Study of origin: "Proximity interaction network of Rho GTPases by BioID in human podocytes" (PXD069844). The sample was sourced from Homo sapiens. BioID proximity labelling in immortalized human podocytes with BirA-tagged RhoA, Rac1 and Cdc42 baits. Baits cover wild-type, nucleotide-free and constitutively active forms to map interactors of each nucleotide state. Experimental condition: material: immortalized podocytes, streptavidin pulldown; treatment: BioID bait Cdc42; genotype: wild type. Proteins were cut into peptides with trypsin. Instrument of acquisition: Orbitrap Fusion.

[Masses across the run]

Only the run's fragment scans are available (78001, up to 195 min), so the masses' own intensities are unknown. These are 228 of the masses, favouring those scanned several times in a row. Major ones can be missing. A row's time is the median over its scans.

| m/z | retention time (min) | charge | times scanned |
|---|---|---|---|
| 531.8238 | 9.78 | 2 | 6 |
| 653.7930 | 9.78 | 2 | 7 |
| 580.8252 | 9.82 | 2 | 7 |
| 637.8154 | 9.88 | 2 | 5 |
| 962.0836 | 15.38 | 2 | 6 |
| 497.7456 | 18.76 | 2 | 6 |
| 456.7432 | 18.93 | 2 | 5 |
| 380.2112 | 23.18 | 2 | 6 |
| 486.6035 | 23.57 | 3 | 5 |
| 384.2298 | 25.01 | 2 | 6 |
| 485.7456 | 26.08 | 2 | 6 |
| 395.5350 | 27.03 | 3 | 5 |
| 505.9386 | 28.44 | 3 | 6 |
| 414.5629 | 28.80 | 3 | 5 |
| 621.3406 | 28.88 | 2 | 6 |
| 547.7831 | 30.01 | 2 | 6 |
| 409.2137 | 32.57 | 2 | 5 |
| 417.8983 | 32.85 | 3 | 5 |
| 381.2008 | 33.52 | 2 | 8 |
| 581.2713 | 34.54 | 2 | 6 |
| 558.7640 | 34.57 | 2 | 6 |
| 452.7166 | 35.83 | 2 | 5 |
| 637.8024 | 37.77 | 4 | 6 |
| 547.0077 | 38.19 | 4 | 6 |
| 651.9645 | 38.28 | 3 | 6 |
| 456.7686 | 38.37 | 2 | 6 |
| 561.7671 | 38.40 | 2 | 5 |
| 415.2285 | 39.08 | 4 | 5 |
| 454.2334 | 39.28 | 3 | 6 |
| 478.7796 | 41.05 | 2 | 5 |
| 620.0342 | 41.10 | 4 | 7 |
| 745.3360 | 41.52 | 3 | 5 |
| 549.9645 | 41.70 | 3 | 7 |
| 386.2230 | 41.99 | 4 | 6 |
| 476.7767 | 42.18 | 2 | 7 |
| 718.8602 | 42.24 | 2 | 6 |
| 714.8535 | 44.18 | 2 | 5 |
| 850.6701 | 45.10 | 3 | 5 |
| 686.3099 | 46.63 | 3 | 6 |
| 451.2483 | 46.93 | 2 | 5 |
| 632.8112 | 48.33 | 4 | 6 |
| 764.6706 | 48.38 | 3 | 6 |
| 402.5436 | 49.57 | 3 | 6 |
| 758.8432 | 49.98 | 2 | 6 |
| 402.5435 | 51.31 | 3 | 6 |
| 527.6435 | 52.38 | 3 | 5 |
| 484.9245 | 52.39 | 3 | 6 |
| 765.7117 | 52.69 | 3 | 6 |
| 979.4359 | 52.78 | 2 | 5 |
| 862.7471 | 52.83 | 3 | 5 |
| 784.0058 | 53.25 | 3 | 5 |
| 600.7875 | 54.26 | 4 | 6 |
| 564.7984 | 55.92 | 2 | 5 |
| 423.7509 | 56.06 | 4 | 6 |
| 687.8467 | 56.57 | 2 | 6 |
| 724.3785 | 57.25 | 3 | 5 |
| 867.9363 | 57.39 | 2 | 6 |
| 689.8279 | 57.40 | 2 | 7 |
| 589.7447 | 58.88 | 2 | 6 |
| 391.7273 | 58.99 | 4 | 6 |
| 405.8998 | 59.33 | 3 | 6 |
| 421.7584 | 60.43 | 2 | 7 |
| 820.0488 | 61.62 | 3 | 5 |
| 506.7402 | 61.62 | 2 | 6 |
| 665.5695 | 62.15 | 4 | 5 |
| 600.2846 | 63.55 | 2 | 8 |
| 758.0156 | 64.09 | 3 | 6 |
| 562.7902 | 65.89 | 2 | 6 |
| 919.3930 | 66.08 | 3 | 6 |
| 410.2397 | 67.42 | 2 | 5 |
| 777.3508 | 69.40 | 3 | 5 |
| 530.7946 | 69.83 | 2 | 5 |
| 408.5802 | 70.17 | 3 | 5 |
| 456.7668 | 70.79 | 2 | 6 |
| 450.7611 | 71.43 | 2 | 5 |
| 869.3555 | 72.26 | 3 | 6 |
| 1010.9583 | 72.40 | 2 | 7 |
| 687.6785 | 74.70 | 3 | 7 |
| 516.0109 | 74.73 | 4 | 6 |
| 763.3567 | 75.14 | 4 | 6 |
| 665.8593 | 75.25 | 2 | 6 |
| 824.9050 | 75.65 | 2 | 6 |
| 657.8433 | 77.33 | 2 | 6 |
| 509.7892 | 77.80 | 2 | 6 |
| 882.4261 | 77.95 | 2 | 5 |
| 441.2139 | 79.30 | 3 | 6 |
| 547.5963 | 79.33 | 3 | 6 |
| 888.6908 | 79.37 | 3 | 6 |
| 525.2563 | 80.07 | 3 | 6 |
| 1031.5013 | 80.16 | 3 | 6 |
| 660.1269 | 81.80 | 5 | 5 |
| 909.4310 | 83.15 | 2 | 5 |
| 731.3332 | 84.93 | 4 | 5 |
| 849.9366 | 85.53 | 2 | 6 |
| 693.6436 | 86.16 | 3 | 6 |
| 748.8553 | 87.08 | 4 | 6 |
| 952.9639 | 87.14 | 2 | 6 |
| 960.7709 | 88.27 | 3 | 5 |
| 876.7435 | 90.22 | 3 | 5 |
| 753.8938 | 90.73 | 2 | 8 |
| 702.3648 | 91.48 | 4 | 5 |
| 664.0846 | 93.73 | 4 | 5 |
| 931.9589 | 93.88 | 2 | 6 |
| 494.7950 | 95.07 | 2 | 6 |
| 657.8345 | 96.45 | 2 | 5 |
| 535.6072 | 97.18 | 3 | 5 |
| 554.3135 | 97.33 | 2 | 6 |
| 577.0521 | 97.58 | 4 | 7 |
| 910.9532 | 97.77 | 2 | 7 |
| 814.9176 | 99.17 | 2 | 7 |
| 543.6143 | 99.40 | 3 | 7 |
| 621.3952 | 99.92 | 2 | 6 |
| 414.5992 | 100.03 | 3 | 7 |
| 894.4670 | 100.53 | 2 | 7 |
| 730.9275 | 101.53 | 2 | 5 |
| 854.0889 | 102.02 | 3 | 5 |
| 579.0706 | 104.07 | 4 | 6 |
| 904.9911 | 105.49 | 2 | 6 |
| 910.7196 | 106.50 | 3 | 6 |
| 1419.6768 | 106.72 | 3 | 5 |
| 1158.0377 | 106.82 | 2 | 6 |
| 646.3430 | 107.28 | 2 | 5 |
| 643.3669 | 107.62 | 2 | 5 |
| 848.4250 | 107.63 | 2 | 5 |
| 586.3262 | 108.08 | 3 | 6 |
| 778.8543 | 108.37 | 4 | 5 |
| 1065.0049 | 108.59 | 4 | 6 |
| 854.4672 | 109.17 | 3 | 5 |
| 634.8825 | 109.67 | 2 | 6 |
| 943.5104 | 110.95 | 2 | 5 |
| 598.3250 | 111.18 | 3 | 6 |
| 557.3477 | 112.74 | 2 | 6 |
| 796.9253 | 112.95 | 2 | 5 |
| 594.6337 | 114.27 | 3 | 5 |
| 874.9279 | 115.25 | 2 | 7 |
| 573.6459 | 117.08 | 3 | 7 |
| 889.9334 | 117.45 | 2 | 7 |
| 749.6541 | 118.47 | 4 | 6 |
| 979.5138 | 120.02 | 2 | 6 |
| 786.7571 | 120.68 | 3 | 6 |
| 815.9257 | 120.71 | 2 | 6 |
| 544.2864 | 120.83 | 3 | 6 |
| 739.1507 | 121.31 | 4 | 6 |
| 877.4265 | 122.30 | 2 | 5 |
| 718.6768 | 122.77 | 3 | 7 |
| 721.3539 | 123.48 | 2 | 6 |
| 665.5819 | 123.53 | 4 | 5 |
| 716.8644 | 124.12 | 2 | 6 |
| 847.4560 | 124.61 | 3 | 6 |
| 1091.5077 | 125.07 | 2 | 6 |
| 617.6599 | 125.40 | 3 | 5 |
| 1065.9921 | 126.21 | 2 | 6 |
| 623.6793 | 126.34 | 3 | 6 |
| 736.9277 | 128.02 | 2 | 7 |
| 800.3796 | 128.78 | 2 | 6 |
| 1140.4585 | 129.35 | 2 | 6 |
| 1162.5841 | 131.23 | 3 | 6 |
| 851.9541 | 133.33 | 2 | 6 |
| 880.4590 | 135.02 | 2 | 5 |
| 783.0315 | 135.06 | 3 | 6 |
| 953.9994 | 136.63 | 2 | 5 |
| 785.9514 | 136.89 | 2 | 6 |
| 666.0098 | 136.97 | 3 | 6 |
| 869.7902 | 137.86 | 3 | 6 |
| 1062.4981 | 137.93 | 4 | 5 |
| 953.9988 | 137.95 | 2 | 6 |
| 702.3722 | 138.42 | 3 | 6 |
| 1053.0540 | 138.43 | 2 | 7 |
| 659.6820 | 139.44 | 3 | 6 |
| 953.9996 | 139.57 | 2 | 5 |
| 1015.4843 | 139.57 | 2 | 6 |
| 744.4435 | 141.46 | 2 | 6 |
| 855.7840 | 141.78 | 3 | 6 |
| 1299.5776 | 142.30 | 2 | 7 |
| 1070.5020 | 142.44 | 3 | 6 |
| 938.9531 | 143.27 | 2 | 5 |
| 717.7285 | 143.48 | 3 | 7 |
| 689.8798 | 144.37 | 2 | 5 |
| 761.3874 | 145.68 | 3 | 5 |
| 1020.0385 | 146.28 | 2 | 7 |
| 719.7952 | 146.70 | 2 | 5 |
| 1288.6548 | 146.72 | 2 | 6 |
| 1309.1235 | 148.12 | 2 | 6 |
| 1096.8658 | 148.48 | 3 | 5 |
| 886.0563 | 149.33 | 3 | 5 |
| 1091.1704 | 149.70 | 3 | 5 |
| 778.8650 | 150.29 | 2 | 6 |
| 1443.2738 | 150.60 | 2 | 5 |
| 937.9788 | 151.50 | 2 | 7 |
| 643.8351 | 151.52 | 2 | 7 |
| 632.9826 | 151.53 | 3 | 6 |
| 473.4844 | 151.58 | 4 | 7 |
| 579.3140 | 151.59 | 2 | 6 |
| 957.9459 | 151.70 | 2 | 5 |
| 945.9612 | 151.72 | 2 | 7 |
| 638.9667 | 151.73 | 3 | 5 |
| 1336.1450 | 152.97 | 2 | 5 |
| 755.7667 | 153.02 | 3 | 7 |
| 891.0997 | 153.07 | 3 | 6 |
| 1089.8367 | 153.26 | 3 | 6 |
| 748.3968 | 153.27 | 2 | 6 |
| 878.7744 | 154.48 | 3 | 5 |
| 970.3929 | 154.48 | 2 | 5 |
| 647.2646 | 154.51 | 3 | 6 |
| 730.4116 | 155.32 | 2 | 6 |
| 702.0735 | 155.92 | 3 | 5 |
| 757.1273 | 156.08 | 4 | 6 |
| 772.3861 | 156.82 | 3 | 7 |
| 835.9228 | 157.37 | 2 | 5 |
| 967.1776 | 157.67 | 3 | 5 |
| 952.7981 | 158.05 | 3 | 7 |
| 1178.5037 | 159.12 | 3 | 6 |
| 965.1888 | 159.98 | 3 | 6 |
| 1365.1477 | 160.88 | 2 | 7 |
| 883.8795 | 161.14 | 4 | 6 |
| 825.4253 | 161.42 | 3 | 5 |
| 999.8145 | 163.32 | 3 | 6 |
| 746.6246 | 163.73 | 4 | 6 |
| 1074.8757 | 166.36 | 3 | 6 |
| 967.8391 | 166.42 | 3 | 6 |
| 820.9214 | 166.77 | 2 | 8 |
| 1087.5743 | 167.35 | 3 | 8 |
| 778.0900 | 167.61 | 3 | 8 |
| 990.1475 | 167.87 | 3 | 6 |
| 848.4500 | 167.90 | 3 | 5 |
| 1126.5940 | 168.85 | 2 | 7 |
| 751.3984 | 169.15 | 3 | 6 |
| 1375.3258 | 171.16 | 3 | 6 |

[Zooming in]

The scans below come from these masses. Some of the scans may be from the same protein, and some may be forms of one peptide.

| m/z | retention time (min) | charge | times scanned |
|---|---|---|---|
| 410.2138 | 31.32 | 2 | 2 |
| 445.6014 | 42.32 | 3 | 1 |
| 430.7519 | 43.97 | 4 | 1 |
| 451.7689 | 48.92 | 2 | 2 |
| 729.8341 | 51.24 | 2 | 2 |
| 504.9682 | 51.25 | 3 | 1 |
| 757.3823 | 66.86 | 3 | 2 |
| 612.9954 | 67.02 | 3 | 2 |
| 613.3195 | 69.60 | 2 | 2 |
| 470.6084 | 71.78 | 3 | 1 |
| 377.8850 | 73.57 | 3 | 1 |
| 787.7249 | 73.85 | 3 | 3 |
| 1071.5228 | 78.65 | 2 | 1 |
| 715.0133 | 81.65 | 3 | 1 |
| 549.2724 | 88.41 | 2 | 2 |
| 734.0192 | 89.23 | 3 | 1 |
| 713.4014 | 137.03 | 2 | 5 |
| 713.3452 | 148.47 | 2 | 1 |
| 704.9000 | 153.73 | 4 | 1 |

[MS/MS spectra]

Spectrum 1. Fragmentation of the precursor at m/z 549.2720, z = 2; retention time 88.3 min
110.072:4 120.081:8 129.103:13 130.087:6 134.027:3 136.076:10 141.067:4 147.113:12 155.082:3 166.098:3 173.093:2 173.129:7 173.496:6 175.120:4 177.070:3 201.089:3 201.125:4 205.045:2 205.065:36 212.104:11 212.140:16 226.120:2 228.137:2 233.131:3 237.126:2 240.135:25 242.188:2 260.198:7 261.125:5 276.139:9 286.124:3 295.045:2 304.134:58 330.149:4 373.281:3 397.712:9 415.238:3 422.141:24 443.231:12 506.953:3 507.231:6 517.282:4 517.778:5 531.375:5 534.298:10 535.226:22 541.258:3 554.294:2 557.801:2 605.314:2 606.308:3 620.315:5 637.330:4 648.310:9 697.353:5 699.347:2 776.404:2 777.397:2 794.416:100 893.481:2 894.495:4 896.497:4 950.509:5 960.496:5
Suggested sequence: M(+15.99)GVPYC(+58.01)IIK (very strong)
From: Large ribosomal subunit protein eL8 (RPL7A, P62424)
Ion assignments:
y1 +K 147.113
y2 +I 260.198
y3 +I 373.281
y4 +C(+58.01) 534.298
y6 +PY 794.416
y6(2+) 397.712
y7 +V 893.481
y8 +G 950.509
b2 +M(+15.99)G 205.065
b3 +V 304.134
y1-18 129.103
y1-17 130.087
y2-18 242.188
y6-17 777.397
b2-64 141.067
b3-64 240.135
b3-18 286.124
a2 177.070
a3 276.139
internal-PY-28 233.131
internal-PY 261.125
internal-PYC(+58.01) 422.141
internal-PYC(+58.01)I 535.226
internal-PYC(+58.01)II 648.310
imm Y 136.076

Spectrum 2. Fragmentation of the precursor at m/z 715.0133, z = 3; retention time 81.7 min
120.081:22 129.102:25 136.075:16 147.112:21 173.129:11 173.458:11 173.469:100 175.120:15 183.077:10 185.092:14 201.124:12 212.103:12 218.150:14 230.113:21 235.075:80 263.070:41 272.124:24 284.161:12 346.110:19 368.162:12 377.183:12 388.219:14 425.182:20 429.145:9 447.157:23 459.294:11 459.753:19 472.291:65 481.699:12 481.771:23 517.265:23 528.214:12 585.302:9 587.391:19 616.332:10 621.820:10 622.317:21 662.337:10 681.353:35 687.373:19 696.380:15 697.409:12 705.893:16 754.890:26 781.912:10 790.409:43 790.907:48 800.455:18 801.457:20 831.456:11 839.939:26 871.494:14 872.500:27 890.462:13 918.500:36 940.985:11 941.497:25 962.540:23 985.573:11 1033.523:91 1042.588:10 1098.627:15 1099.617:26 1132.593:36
Suggested sequence: TC(+58.01)TTVAFTQVN(+0.98)SEDKGALAK (very strong)
From: Large ribosomal subunit protein eL8 (RPL7A, P62424)
Ion assignments:
y1 +K 147.112
y2 +A 218.150
y5 +GAL 459.294
y6 +K 587.391
y8 +ED 831.456
y9 +S 918.500
y9(2+) 459.753
y10 +N(+0.98) 1033.523
y10(2+) 517.265
y11 +V 1132.593
y13(2+) +TQ 681.353
y14(2+) +F 754.890
y15(2+) +A 790.409
y16(2+) +V 839.939
y17(2+) +T 890.462
y18(2+) +T 940.985
b2 +TC(+58.01) 263.070
y1-18 129.102
y2-17 201.124
y12-18(2+) 621.820
y12-17(2+) 622.317
b3-18 346.110
b4-18 447.157
a2 235.075
internal-TQ-18 212.103
internal-TQ 230.113
internal-FTQ 377.183
imm F 120.081
y15(2+) isotope 790.907

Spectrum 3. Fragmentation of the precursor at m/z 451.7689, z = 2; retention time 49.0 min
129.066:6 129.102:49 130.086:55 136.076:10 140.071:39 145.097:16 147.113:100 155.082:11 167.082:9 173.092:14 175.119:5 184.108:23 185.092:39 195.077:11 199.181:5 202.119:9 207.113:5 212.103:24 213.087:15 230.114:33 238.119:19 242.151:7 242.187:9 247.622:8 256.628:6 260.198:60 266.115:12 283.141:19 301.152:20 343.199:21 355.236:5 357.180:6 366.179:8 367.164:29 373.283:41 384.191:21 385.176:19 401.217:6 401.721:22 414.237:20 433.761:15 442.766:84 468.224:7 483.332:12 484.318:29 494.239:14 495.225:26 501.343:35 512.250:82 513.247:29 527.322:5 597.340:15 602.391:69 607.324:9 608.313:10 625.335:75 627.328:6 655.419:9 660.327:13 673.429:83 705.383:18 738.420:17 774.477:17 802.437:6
Suggested sequence: QTATQLLK (very strong)
From: Large ribosomal subunit protein eL8 (RPL7A, P62424)
Ion assignments:
y1 +K 147.113
y2 +L 260.198
y3 +L 373.283
y4 +Q 501.343
y5 +T 602.391
y6 +A 673.429
y7 +T 774.477
b2 +QT 230.114
b3 +A 301.152
y1-18 129.102
y1-17 130.086
y2-18 242.187
y4-18 483.332
y4-17 484.318
y6-18 655.419
b2-18 212.103
b2-17 213.087
b3-18 283.141
b4-18 384.191
b4-17 385.176
b5-18 512.250
b6-18 625.335
b7-18 738.420
a2 202.119
prec-18(2+) 442.766
internal-TA-28 145.097
internal-TA-18 155.082
internal-TA 173.092
internal-QL 242.151
internal-TQL 343.199
internal-QLL 355.236
internal-ATQL 414.237

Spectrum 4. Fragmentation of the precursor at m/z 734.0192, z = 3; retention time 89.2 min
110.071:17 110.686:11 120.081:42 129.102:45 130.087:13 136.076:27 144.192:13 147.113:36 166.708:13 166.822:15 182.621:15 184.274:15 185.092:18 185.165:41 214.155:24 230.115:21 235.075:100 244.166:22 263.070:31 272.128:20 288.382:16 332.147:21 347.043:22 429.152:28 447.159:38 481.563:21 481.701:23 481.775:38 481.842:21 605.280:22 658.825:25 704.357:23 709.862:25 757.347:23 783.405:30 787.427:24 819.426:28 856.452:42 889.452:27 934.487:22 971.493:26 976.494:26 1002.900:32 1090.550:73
Suggested sequence: TC(+58.01)TTVAFTQVNSEDK(+58.01)GALAK (very weak)
From: Large ribosomal subunit protein eL8 (RPL7A, P62424), if the peptide is right
Ion assignments:
y1 +K 147.113
y8 889.452
y9 +S 976.494
y10 +N 1090.550
y13(2+) +TQV 709.862
y14(2+) +F 783.405
b2 +TC(+58.01) 263.070
y1-18 129.102
y1-17 130.087
b4-18 447.159
a2 235.075
imm F 120.081

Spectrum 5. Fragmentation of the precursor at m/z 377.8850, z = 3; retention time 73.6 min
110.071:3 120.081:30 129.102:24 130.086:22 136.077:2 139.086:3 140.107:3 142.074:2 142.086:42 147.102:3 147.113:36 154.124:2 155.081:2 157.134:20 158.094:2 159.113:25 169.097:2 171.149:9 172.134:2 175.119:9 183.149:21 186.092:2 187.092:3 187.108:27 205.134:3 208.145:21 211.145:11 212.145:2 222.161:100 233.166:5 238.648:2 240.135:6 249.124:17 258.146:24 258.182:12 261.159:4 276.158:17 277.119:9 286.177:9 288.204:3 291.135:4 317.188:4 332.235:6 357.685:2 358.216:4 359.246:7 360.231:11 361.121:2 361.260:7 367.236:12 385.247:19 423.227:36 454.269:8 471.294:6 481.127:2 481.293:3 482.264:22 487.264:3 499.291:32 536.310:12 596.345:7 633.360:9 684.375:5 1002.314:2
Suggested sequence: K(+58.01)VVNPLFEK (moderate)
From: Large ribosomal subunit protein eL8 (RPL7A, P62424), if the peptide is right
Ion assignments:
y1 +K 147.113
y2 +E 276.158
y3 +F 423.227
y4 +L 536.310
y5 +P 633.360
y5(2+) 317.188
b2 +K(+58.01)V 286.177
b3 +V 385.247
b4 +N 499.291
b5 +P 596.345
y1-18 129.102
y1-17 130.086
y2-18 258.146
b3-18 367.236
b4-17 482.264
a1 159.113
a2 258.182
a4 471.294
internal-PL-28 183.149
internal-PL 211.145
internal-FE-28 249.124
internal-FE 277.119
internal-PLF 358.216
imm F 120.081

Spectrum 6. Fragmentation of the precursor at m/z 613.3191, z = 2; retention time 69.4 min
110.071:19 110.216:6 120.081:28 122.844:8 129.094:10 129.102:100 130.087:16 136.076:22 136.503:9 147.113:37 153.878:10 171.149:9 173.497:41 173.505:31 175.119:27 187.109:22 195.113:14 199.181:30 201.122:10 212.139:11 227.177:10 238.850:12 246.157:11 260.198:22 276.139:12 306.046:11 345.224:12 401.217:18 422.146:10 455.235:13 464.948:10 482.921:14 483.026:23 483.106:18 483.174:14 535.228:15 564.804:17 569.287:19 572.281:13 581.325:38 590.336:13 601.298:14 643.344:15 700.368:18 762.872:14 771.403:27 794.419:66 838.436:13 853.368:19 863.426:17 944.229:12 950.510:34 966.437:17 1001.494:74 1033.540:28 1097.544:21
Against scan 1, this peptide measures about 128.09 Da heavier. Shared peaks include that scan's y1, y2, y6 and y8.
Suggested sequence: KM(+15.99)GVPYC(+58.01)IIK (very strong)
From: Large ribosomal subunit protein eL8 (RPL7A, P62424)
Ion assignments:
y1 +K 147.113
y2 +I 260.198
y6 794.419
y8 +GV 950.510
y9 +M(+15.99) 1097.544
b2 +KM(+15.99) 276.139
b7 853.368
b8 +I 966.437
y1-18 129.102
y1-17 130.087
y9-64 1033.540
b2-64 212.139
prec-64(2+) 581.325
internal-PYC(+58.01)I 535.228
imm Y 136.076

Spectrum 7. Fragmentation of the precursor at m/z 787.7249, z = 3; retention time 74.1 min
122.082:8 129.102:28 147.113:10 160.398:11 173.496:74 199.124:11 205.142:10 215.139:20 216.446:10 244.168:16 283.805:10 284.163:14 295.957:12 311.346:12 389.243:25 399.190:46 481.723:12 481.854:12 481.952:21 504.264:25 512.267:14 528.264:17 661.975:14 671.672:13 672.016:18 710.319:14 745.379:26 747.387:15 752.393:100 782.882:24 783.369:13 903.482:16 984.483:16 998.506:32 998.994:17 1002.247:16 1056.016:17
Suggested sequence: none found

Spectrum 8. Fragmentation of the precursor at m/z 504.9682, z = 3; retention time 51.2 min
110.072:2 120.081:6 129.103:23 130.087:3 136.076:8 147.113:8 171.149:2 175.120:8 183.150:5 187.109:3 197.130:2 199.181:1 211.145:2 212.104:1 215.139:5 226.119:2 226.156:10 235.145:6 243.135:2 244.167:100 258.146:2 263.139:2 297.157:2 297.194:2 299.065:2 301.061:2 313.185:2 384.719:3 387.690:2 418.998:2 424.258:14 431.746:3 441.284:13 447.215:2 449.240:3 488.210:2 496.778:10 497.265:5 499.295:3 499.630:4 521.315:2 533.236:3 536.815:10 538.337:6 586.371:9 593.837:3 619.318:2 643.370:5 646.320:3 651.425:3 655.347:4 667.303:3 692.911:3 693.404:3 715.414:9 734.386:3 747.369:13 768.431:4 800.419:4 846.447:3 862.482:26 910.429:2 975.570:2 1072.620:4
Suggested sequence: KVVNPLFEK(+58.01)RPK (moderate)
From: Large ribosomal subunit protein eL8 (RPL7A, P62424), if the peptide is right
Ion assignments:
y1 +K 147.113
y2 +P 244.167
y4 +K(+58.01)R 586.371
y5 +E 715.414
y6 +F 862.482
y6(2+) 431.746
y7 +L 975.570
y8 +P 1072.620
y8(2+) 536.815
y9(2+) +N 593.837
y10(2+) +V 643.370
y11(2+) +V 692.911
b4 441.284
b5 +P 538.337
b6 +L 651.425
y1-18 129.103
y1-17 130.087
y2-18 226.156
b2-17 211.145
b4-17 424.258
b5-17 521.315
prec-17(3+) 499.295
internal-NP 212.104
imm F 120.081
prec-17(3+) isotope 499.630

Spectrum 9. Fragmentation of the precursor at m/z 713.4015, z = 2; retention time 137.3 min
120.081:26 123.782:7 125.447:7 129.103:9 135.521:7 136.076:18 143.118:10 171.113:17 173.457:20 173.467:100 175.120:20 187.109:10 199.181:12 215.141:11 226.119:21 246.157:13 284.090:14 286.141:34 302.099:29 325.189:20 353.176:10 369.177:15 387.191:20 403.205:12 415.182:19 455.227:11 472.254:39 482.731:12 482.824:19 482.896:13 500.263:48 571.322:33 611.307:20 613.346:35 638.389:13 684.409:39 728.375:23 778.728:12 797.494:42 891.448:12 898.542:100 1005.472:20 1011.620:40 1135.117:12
Suggested sequence: EGDLITLLVPEAR (very strong)
From: BAR/IMD domain-containing adapter protein 2 (BAIAP2, Q9UQB8)
Ion assignments:
y1 +R 175.120
y2 +A 246.157
y4 +PE 472.254
y5 +V 571.322
y6 +L 684.409
y7 +L 797.494
y8 +T 898.542
y9 +I 1011.620
b3 +EGD 302.099
b4 +L 415.182
y4-17 455.227
b3-18 284.090
b6-18 611.307
a4 387.191
internal-IT 215.141
Probably mixed in: GLDVPQVSLIINYDLPNNR, 3+, precursor 714.05. Ions: b2 171.113, b3 286.141, y3 403.205, y4 500.263, y5 613.346, y6 728.375

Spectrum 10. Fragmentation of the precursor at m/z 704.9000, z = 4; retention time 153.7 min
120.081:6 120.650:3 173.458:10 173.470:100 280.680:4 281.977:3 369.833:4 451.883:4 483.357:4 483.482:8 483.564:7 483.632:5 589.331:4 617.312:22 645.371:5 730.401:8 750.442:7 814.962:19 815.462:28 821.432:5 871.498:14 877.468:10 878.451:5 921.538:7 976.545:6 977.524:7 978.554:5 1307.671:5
Suggested sequence: KAQLVVIAHDVDPIELVVFLPALC(+58.01)R (strong)
From: Large ribosomal subunit protein eL8 (RPL7A, P62424)
Ion assignments:
y5 617.312
y6 +L 730.401
y7 +F 877.468
y8 +V 976.545
b12(2+) 645.371
b14(2+) +PI 750.442
b15(2+) +E 814.962
b16(2+) +L 871.498
imm F 120.081
b15(2+) isotope 815.462

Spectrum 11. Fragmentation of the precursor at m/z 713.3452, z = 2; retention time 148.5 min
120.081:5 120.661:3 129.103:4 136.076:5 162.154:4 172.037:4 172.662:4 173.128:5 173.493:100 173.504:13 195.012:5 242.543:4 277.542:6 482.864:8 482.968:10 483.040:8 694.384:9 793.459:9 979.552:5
Suggested sequence: LGC(+58.01)DWVATIFSR (strong)
From: Ubiquitin-associated and SH3 domain-containing protein B (UBASH3B, Q8TF42)
Ion assignments:
y6 694.384
y7 +V 793.459
y8 +W 979.552
imm F 120.081

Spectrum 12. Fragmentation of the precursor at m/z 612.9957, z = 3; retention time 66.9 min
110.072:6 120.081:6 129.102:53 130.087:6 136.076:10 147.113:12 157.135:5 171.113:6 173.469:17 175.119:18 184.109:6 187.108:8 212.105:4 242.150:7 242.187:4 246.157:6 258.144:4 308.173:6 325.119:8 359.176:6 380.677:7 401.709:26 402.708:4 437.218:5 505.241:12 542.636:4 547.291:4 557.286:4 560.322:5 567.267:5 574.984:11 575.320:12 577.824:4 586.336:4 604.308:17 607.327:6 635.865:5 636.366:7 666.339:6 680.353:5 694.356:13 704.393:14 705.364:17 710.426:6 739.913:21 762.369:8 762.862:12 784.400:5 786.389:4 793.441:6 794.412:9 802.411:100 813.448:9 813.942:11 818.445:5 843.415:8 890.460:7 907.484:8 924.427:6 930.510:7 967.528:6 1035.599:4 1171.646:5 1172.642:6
Suggested sequence: NPFAHVQLKPTVTNDR (very strong)
From: BAR/IMD domain-containing adapter protein 2 (BAIAP2, Q9UQB8)
Ion assignments:
y1 +R 175.119
y4 +TND 505.241
y5 +V 604.308
y6 +T 705.364
y7 +P 802.411
y7(2+) 401.709
y8 +K 930.510
y10 +QL 1171.646
y10(2+) 586.336
y11(2+) +V 635.865
y12(2+) +H 704.393
y13(2+) +A 739.913
y14(2+) +F 813.448
y14(3+) 542.636
y15(3+) +P 574.984
b2 +NP 212.105
b3 +F 359.176
b5 +AH 567.267
b6 +V 666.339
b8 +QL 907.484
y7-18 784.400
y10-17(2+) 577.824
b8-17 890.460
a2 184.109
prec-17(3+) 607.327
internal-QL 242.150
internal-LK 242.187
internal-AHV 308.173
internal-PFAHVQ 680.353
imm H 110.072
imm F 120.081
y15(3+) isotope 575.320
y11(2+) isotope 636.366
y14(2+) isotope 813.942
y10 isotope 1172.642

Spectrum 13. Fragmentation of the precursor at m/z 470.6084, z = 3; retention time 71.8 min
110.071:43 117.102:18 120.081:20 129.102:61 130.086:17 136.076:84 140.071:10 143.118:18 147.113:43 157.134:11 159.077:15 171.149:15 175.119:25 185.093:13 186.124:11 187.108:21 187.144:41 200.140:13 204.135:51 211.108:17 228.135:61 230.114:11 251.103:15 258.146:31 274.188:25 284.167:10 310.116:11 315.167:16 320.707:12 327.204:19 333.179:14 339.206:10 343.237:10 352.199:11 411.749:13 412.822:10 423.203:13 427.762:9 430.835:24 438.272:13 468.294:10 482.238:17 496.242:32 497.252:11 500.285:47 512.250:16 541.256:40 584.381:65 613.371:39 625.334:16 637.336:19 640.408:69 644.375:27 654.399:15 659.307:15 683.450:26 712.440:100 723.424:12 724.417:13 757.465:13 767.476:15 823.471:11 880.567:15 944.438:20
Suggested sequence: QTATQLLK(+58.01)LAHK (weak)
From: Large ribosomal subunit protein eL8 (RPL7A, P62424), if the peptide is right
Ion assignments:
y1 +K 147.113
y2 +H 284.167
y4 +LA 468.294
y5 +K(+58.01) 654.399
y6 +L 767.476
y7 +L 880.567
b2 +QT 230.114
y1-18 129.102
y1-17 130.086
b5-18 512.250
b6-18 625.334
imm H 110.071

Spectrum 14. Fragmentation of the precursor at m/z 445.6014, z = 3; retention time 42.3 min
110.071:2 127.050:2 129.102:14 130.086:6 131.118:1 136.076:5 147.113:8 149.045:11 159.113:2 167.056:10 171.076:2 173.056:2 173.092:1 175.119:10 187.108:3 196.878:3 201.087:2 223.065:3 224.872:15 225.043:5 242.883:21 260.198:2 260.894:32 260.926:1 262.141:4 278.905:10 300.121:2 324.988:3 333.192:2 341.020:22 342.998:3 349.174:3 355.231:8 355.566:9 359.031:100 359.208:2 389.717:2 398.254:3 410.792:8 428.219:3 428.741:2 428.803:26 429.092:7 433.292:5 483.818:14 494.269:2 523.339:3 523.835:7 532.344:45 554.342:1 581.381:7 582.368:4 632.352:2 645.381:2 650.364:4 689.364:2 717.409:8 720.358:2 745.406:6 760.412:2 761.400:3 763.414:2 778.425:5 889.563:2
Suggested sequence: GDVPTKRPPVLR (very strong)
From: Large ribosomal subunit protein eL8 (RPL7A, P62424)
Ion assignments:
y1 +R 175.119
y5 581.381
y7(2+) +KR 433.292
y8(2+) +T 483.818
y9(2+) +P 532.344
y9(3+) 355.231
b2 +GD 173.056
y9-18(2+) 523.339
y9-17(2+) 523.835
y9(3+) isotope 355.566

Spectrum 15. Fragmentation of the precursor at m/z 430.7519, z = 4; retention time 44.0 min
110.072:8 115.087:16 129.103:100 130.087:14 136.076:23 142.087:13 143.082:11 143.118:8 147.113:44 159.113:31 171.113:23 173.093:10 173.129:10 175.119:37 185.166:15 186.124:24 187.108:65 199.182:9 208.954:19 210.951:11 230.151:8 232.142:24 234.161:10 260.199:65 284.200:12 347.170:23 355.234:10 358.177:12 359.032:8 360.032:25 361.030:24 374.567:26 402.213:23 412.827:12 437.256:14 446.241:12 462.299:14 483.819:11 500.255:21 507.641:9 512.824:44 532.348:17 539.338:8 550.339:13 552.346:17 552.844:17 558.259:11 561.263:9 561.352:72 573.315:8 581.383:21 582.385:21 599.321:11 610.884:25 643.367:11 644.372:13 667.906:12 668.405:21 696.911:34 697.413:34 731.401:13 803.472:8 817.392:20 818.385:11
Suggested sequence: AAGKGDVPTK(+58.01)RPPVLR (moderate)
From: Large ribosomal subunit protein eL8 (RPL7A, P62424), if the peptide is right
Ion assignments:
y1 +R 175.119
y5 581.383
y7(2+) +K(+58.01)R 462.299
y8(2+) +T 512.824
y9(2+) +P 561.352
y9(3+) 374.567
y10(2+) +V 610.884
y11(2+) +D 668.405
y12(2+) +G 696.911
y13(3+) +K 507.641
b2 +AA 143.082
b6 500.255
b7 +V 599.321
y9-18(2+) 552.346
y9-17(2+) 552.844
a2 115.087
internal-GKGD 358.177
y12(2+) isotope 697.413

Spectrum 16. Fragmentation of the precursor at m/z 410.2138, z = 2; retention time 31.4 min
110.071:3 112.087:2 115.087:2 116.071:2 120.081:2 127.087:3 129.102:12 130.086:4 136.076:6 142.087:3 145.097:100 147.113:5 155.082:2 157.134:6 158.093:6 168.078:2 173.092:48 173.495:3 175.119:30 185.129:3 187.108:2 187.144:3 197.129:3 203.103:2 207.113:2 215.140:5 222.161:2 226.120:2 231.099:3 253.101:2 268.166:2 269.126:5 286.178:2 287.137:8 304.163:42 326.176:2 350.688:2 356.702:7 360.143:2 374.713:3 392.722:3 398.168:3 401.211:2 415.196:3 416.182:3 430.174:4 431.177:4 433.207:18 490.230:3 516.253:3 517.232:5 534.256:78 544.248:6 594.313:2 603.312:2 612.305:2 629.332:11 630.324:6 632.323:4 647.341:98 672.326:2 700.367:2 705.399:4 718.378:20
Suggested sequence: TALTEER (very strong)
From: BAR/IMD domain-containing adapter protein 2 (BAIAP2, Q9UQB8)
Ion assignments:
y1 +R 175.119
y2 +E 304.163
y3 +E 433.207
y4 +T 534.256
y5 +L 647.341
y6 +A 718.378
b2 +TA 173.092
b3 +L 286.178
y1-17 158.093
y2-17 287.137
y3-18 415.196
y3-17 416.182
y4-17 517.232
y5-18 629.332
y6-18 700.367
y6-18(2+) 350.688
b2-18 155.082
b3-18 268.166
a2 145.097
prec-18(2+) 401.211
internal-AL-28 157.134
internal-AL 185.129
internal-LT-28 187.144
internal-LT-18 197.129
internal-TE-28 203.103
internal-LT 215.140
internal-TE 231.099
internal-TEE 360.143
imm R-17 112.087

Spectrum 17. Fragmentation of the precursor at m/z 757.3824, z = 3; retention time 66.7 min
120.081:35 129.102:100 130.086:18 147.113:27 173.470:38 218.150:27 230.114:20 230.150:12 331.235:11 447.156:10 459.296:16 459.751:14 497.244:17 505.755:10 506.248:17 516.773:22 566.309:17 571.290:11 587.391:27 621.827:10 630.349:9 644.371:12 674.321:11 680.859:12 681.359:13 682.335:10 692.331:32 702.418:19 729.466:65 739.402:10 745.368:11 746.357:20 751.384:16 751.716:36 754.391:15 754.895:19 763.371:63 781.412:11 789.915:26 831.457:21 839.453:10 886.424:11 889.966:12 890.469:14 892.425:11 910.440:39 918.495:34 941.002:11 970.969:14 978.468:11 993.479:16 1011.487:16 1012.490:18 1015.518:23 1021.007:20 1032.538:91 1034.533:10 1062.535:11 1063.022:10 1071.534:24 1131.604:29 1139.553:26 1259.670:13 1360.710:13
Against scan 2, the neutral mass is about 127.11 Da heavier. Recurring here: scan 2's y1, y2, y5, y6, y8, y9 and y9(2+).
Suggested sequence: KTC(+58.01)TTVAFTQVNSEDKGALAK (very strong)
From: Large ribosomal subunit protein eL8 (RPL7A, P62424)
Ion assignments:
y1 +K 147.113
y2 +A 218.150
y3 +L 331.235
y5 +GA 459.296
y6 +K 587.391
y7 +D 702.418
y8 +E 831.457
y9 +S 918.495
y9(2+) 459.751
y10 +N 1032.538
y10(2+) 516.773
y11 +V 1131.604
y11(2+) 566.309
y12 +Q 1259.670
y13 +T 1360.710
y13(2+) 680.859
y14(2+) +F 754.391
y15(2+) +A 789.915
y16(2+) +V 839.453
y17(2+) +T 889.966
y19(2+) +C(+58.01)T 1021.007
y20(2+) +T 1071.534
b2 +KT 230.150
b6 692.331
b7 +A 763.371
b8 +F 910.440
b9 +T 1011.487
b9(2+) 506.248
b10 +Q 1139.553
b20(2+) 1062.535
y1-18 129.102
y1-17 130.086
y10-17 1015.518
y12-17(2+) 621.827
y15-17(2+) 781.412
y19-17(2+) 1012.490
y20-17(2+) 1063.022
b6-18 674.321
b7-18 745.368
b7-17 746.357
b8-18 892.425
b9-18 993.479
b9-18(2+) 497.244
prec-18(3+) 751.384
prec-17(3+) 751.716
internal-TQ 230.114
imm F 120.081
y13(2+) isotope 681.359
y14(2+) isotope 754.895
y17(2+) isotope 890.469

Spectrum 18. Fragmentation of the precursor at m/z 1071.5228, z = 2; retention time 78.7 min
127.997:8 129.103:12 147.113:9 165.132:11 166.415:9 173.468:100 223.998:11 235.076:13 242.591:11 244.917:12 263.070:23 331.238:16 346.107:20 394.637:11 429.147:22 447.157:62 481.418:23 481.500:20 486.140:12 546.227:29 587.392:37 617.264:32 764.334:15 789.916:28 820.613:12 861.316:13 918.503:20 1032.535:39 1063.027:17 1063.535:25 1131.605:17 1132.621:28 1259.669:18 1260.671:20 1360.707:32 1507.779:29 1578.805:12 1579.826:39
Against scan 2, the neutral mass is about 0.99 Da lighter. The peaks in common include that scan's b2, y1, y6 and y9. Shifted by that mass, divided by the ion's charge: scan 2's y10 to 1032.535, y11 to 1131.605, y15(2+) to 789.916.
Suggested sequence: TC(+58.01)TTVAFTQVNSEDKGALAK (very strong)
From: Large ribosomal subunit protein eL8 (RPL7A, P62424)
Ion assignments:
y1 +K 147.113
y3 +LA 331.238
y6 +KGA 587.392
y9 +SED 918.503
y10 +N 1032.535
y11 +V 1131.605
y12 +Q 1259.669
y13 +T 1360.707
y14 +F 1507.779
y15 +A 1578.805
y15(2+) 789.916
b2 +TC(+58.01) 263.070
y1-18 129.103
b3-18 346.107
b4-18 447.157
b5-18 546.227
b6-18 617.264
b7-18 764.334
a2 235.076
prec-17(2+) 1063.027
prec-17(2+) isotope 1063.535
y12 isotope 1260.671

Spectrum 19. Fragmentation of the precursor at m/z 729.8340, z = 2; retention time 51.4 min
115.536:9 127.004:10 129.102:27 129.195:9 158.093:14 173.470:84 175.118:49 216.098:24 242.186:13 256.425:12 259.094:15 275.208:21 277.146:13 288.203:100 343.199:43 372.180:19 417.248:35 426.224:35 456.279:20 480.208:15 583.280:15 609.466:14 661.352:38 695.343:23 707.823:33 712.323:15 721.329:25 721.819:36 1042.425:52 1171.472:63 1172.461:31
Suggested sequence: TNYNDRYDEIR (very strong)
From: Large ribosomal subunit protein eL8 (RPL7A, P62424)
Ion assignments:
y1 +R 175.118
y2 +I 288.203
y3 +E 417.248
y5 +YD 695.343
y6(2+) +R 426.224
b2 +TN 216.098
b8 1042.425
b9 +E 1171.472
y1-17 158.093
prec-17(2+) 721.329

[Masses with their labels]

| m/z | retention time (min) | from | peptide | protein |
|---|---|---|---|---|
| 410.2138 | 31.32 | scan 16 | TALTEER | BAIAP2 |
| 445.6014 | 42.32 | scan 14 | GDVPTKRPPVLR | RPL7A |
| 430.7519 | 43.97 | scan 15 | AAGKGDVPTK(+58.01)RPPVLR (uncertain) | RPL7A, if the peptide is right |
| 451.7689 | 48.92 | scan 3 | QTATQLLK | RPL7A |
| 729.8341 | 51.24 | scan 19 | TNYNDRYDEIR | RPL7A |
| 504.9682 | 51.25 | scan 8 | KVVNPLFEK(+58.01)RPK (uncertain) | RPL7A, if the peptide is right |
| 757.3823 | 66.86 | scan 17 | KTC(+58.01)TTVAFTQVNSEDKGALAK | RPL7A |
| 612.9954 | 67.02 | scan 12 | NPFAHVQLKPTVTNDR | BAIAP2 |
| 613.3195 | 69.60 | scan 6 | KM(+15.99)GVPYC(+58.01)IIK | RPL7A |
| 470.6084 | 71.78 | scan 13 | QTATQLLK(+58.01)LAHK (only a guess) | RPL7A, if the peptide is right |
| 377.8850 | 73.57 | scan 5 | K(+58.01)VVNPLFEK (uncertain) | RPL7A, if the peptide is right |
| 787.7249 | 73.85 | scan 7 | not assigned | - |
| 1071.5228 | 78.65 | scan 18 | TC(+58.01)TTVAFTQVNSEDKGALAK | RPL7A |
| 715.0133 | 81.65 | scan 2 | TC(+58.01)TTVAFTQVN(+0.98)SEDKGALAK | RPL7A |
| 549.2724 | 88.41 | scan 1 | M(+15.99)GVPYC(+58.01)IIK | RPL7A |
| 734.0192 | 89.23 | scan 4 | TC(+58.01)TTVAFTQVNSEDK(+58.01)GALAK (only a guess) | RPL7A, if the peptide is right |
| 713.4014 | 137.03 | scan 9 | EGDLITLLVPEAR | BAIAP2 |
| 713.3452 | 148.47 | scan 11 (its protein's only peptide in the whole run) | LGC(+58.01)DWVATIFSR | UBASH3B (rests on one peptide) |
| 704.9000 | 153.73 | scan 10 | KAQLVVIAHDVDPIELVVFLPALC(+58.01)R | RPL7A |

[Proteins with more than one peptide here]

- Scans 1, 2, 3, 6, 10, 14, 17, 18 and 19: 8 peptides of Large ribosomal subunit protein eL8 (RPL7A, P62424). These scans cover residues 90-97, 126-137, 151-185, 197-217 and 224-234 of its 266 residues. Scans 4, 5, 8, 13 and 15 may belong here too.
- Scans 9, 12 and 16: 3 peptides of BAR/IMD domain-containing adapter protein 2 (BAIAP2, Q9UQB8). These scans cover residues 185-191, 398-410 and 513-528 of its 552 residues.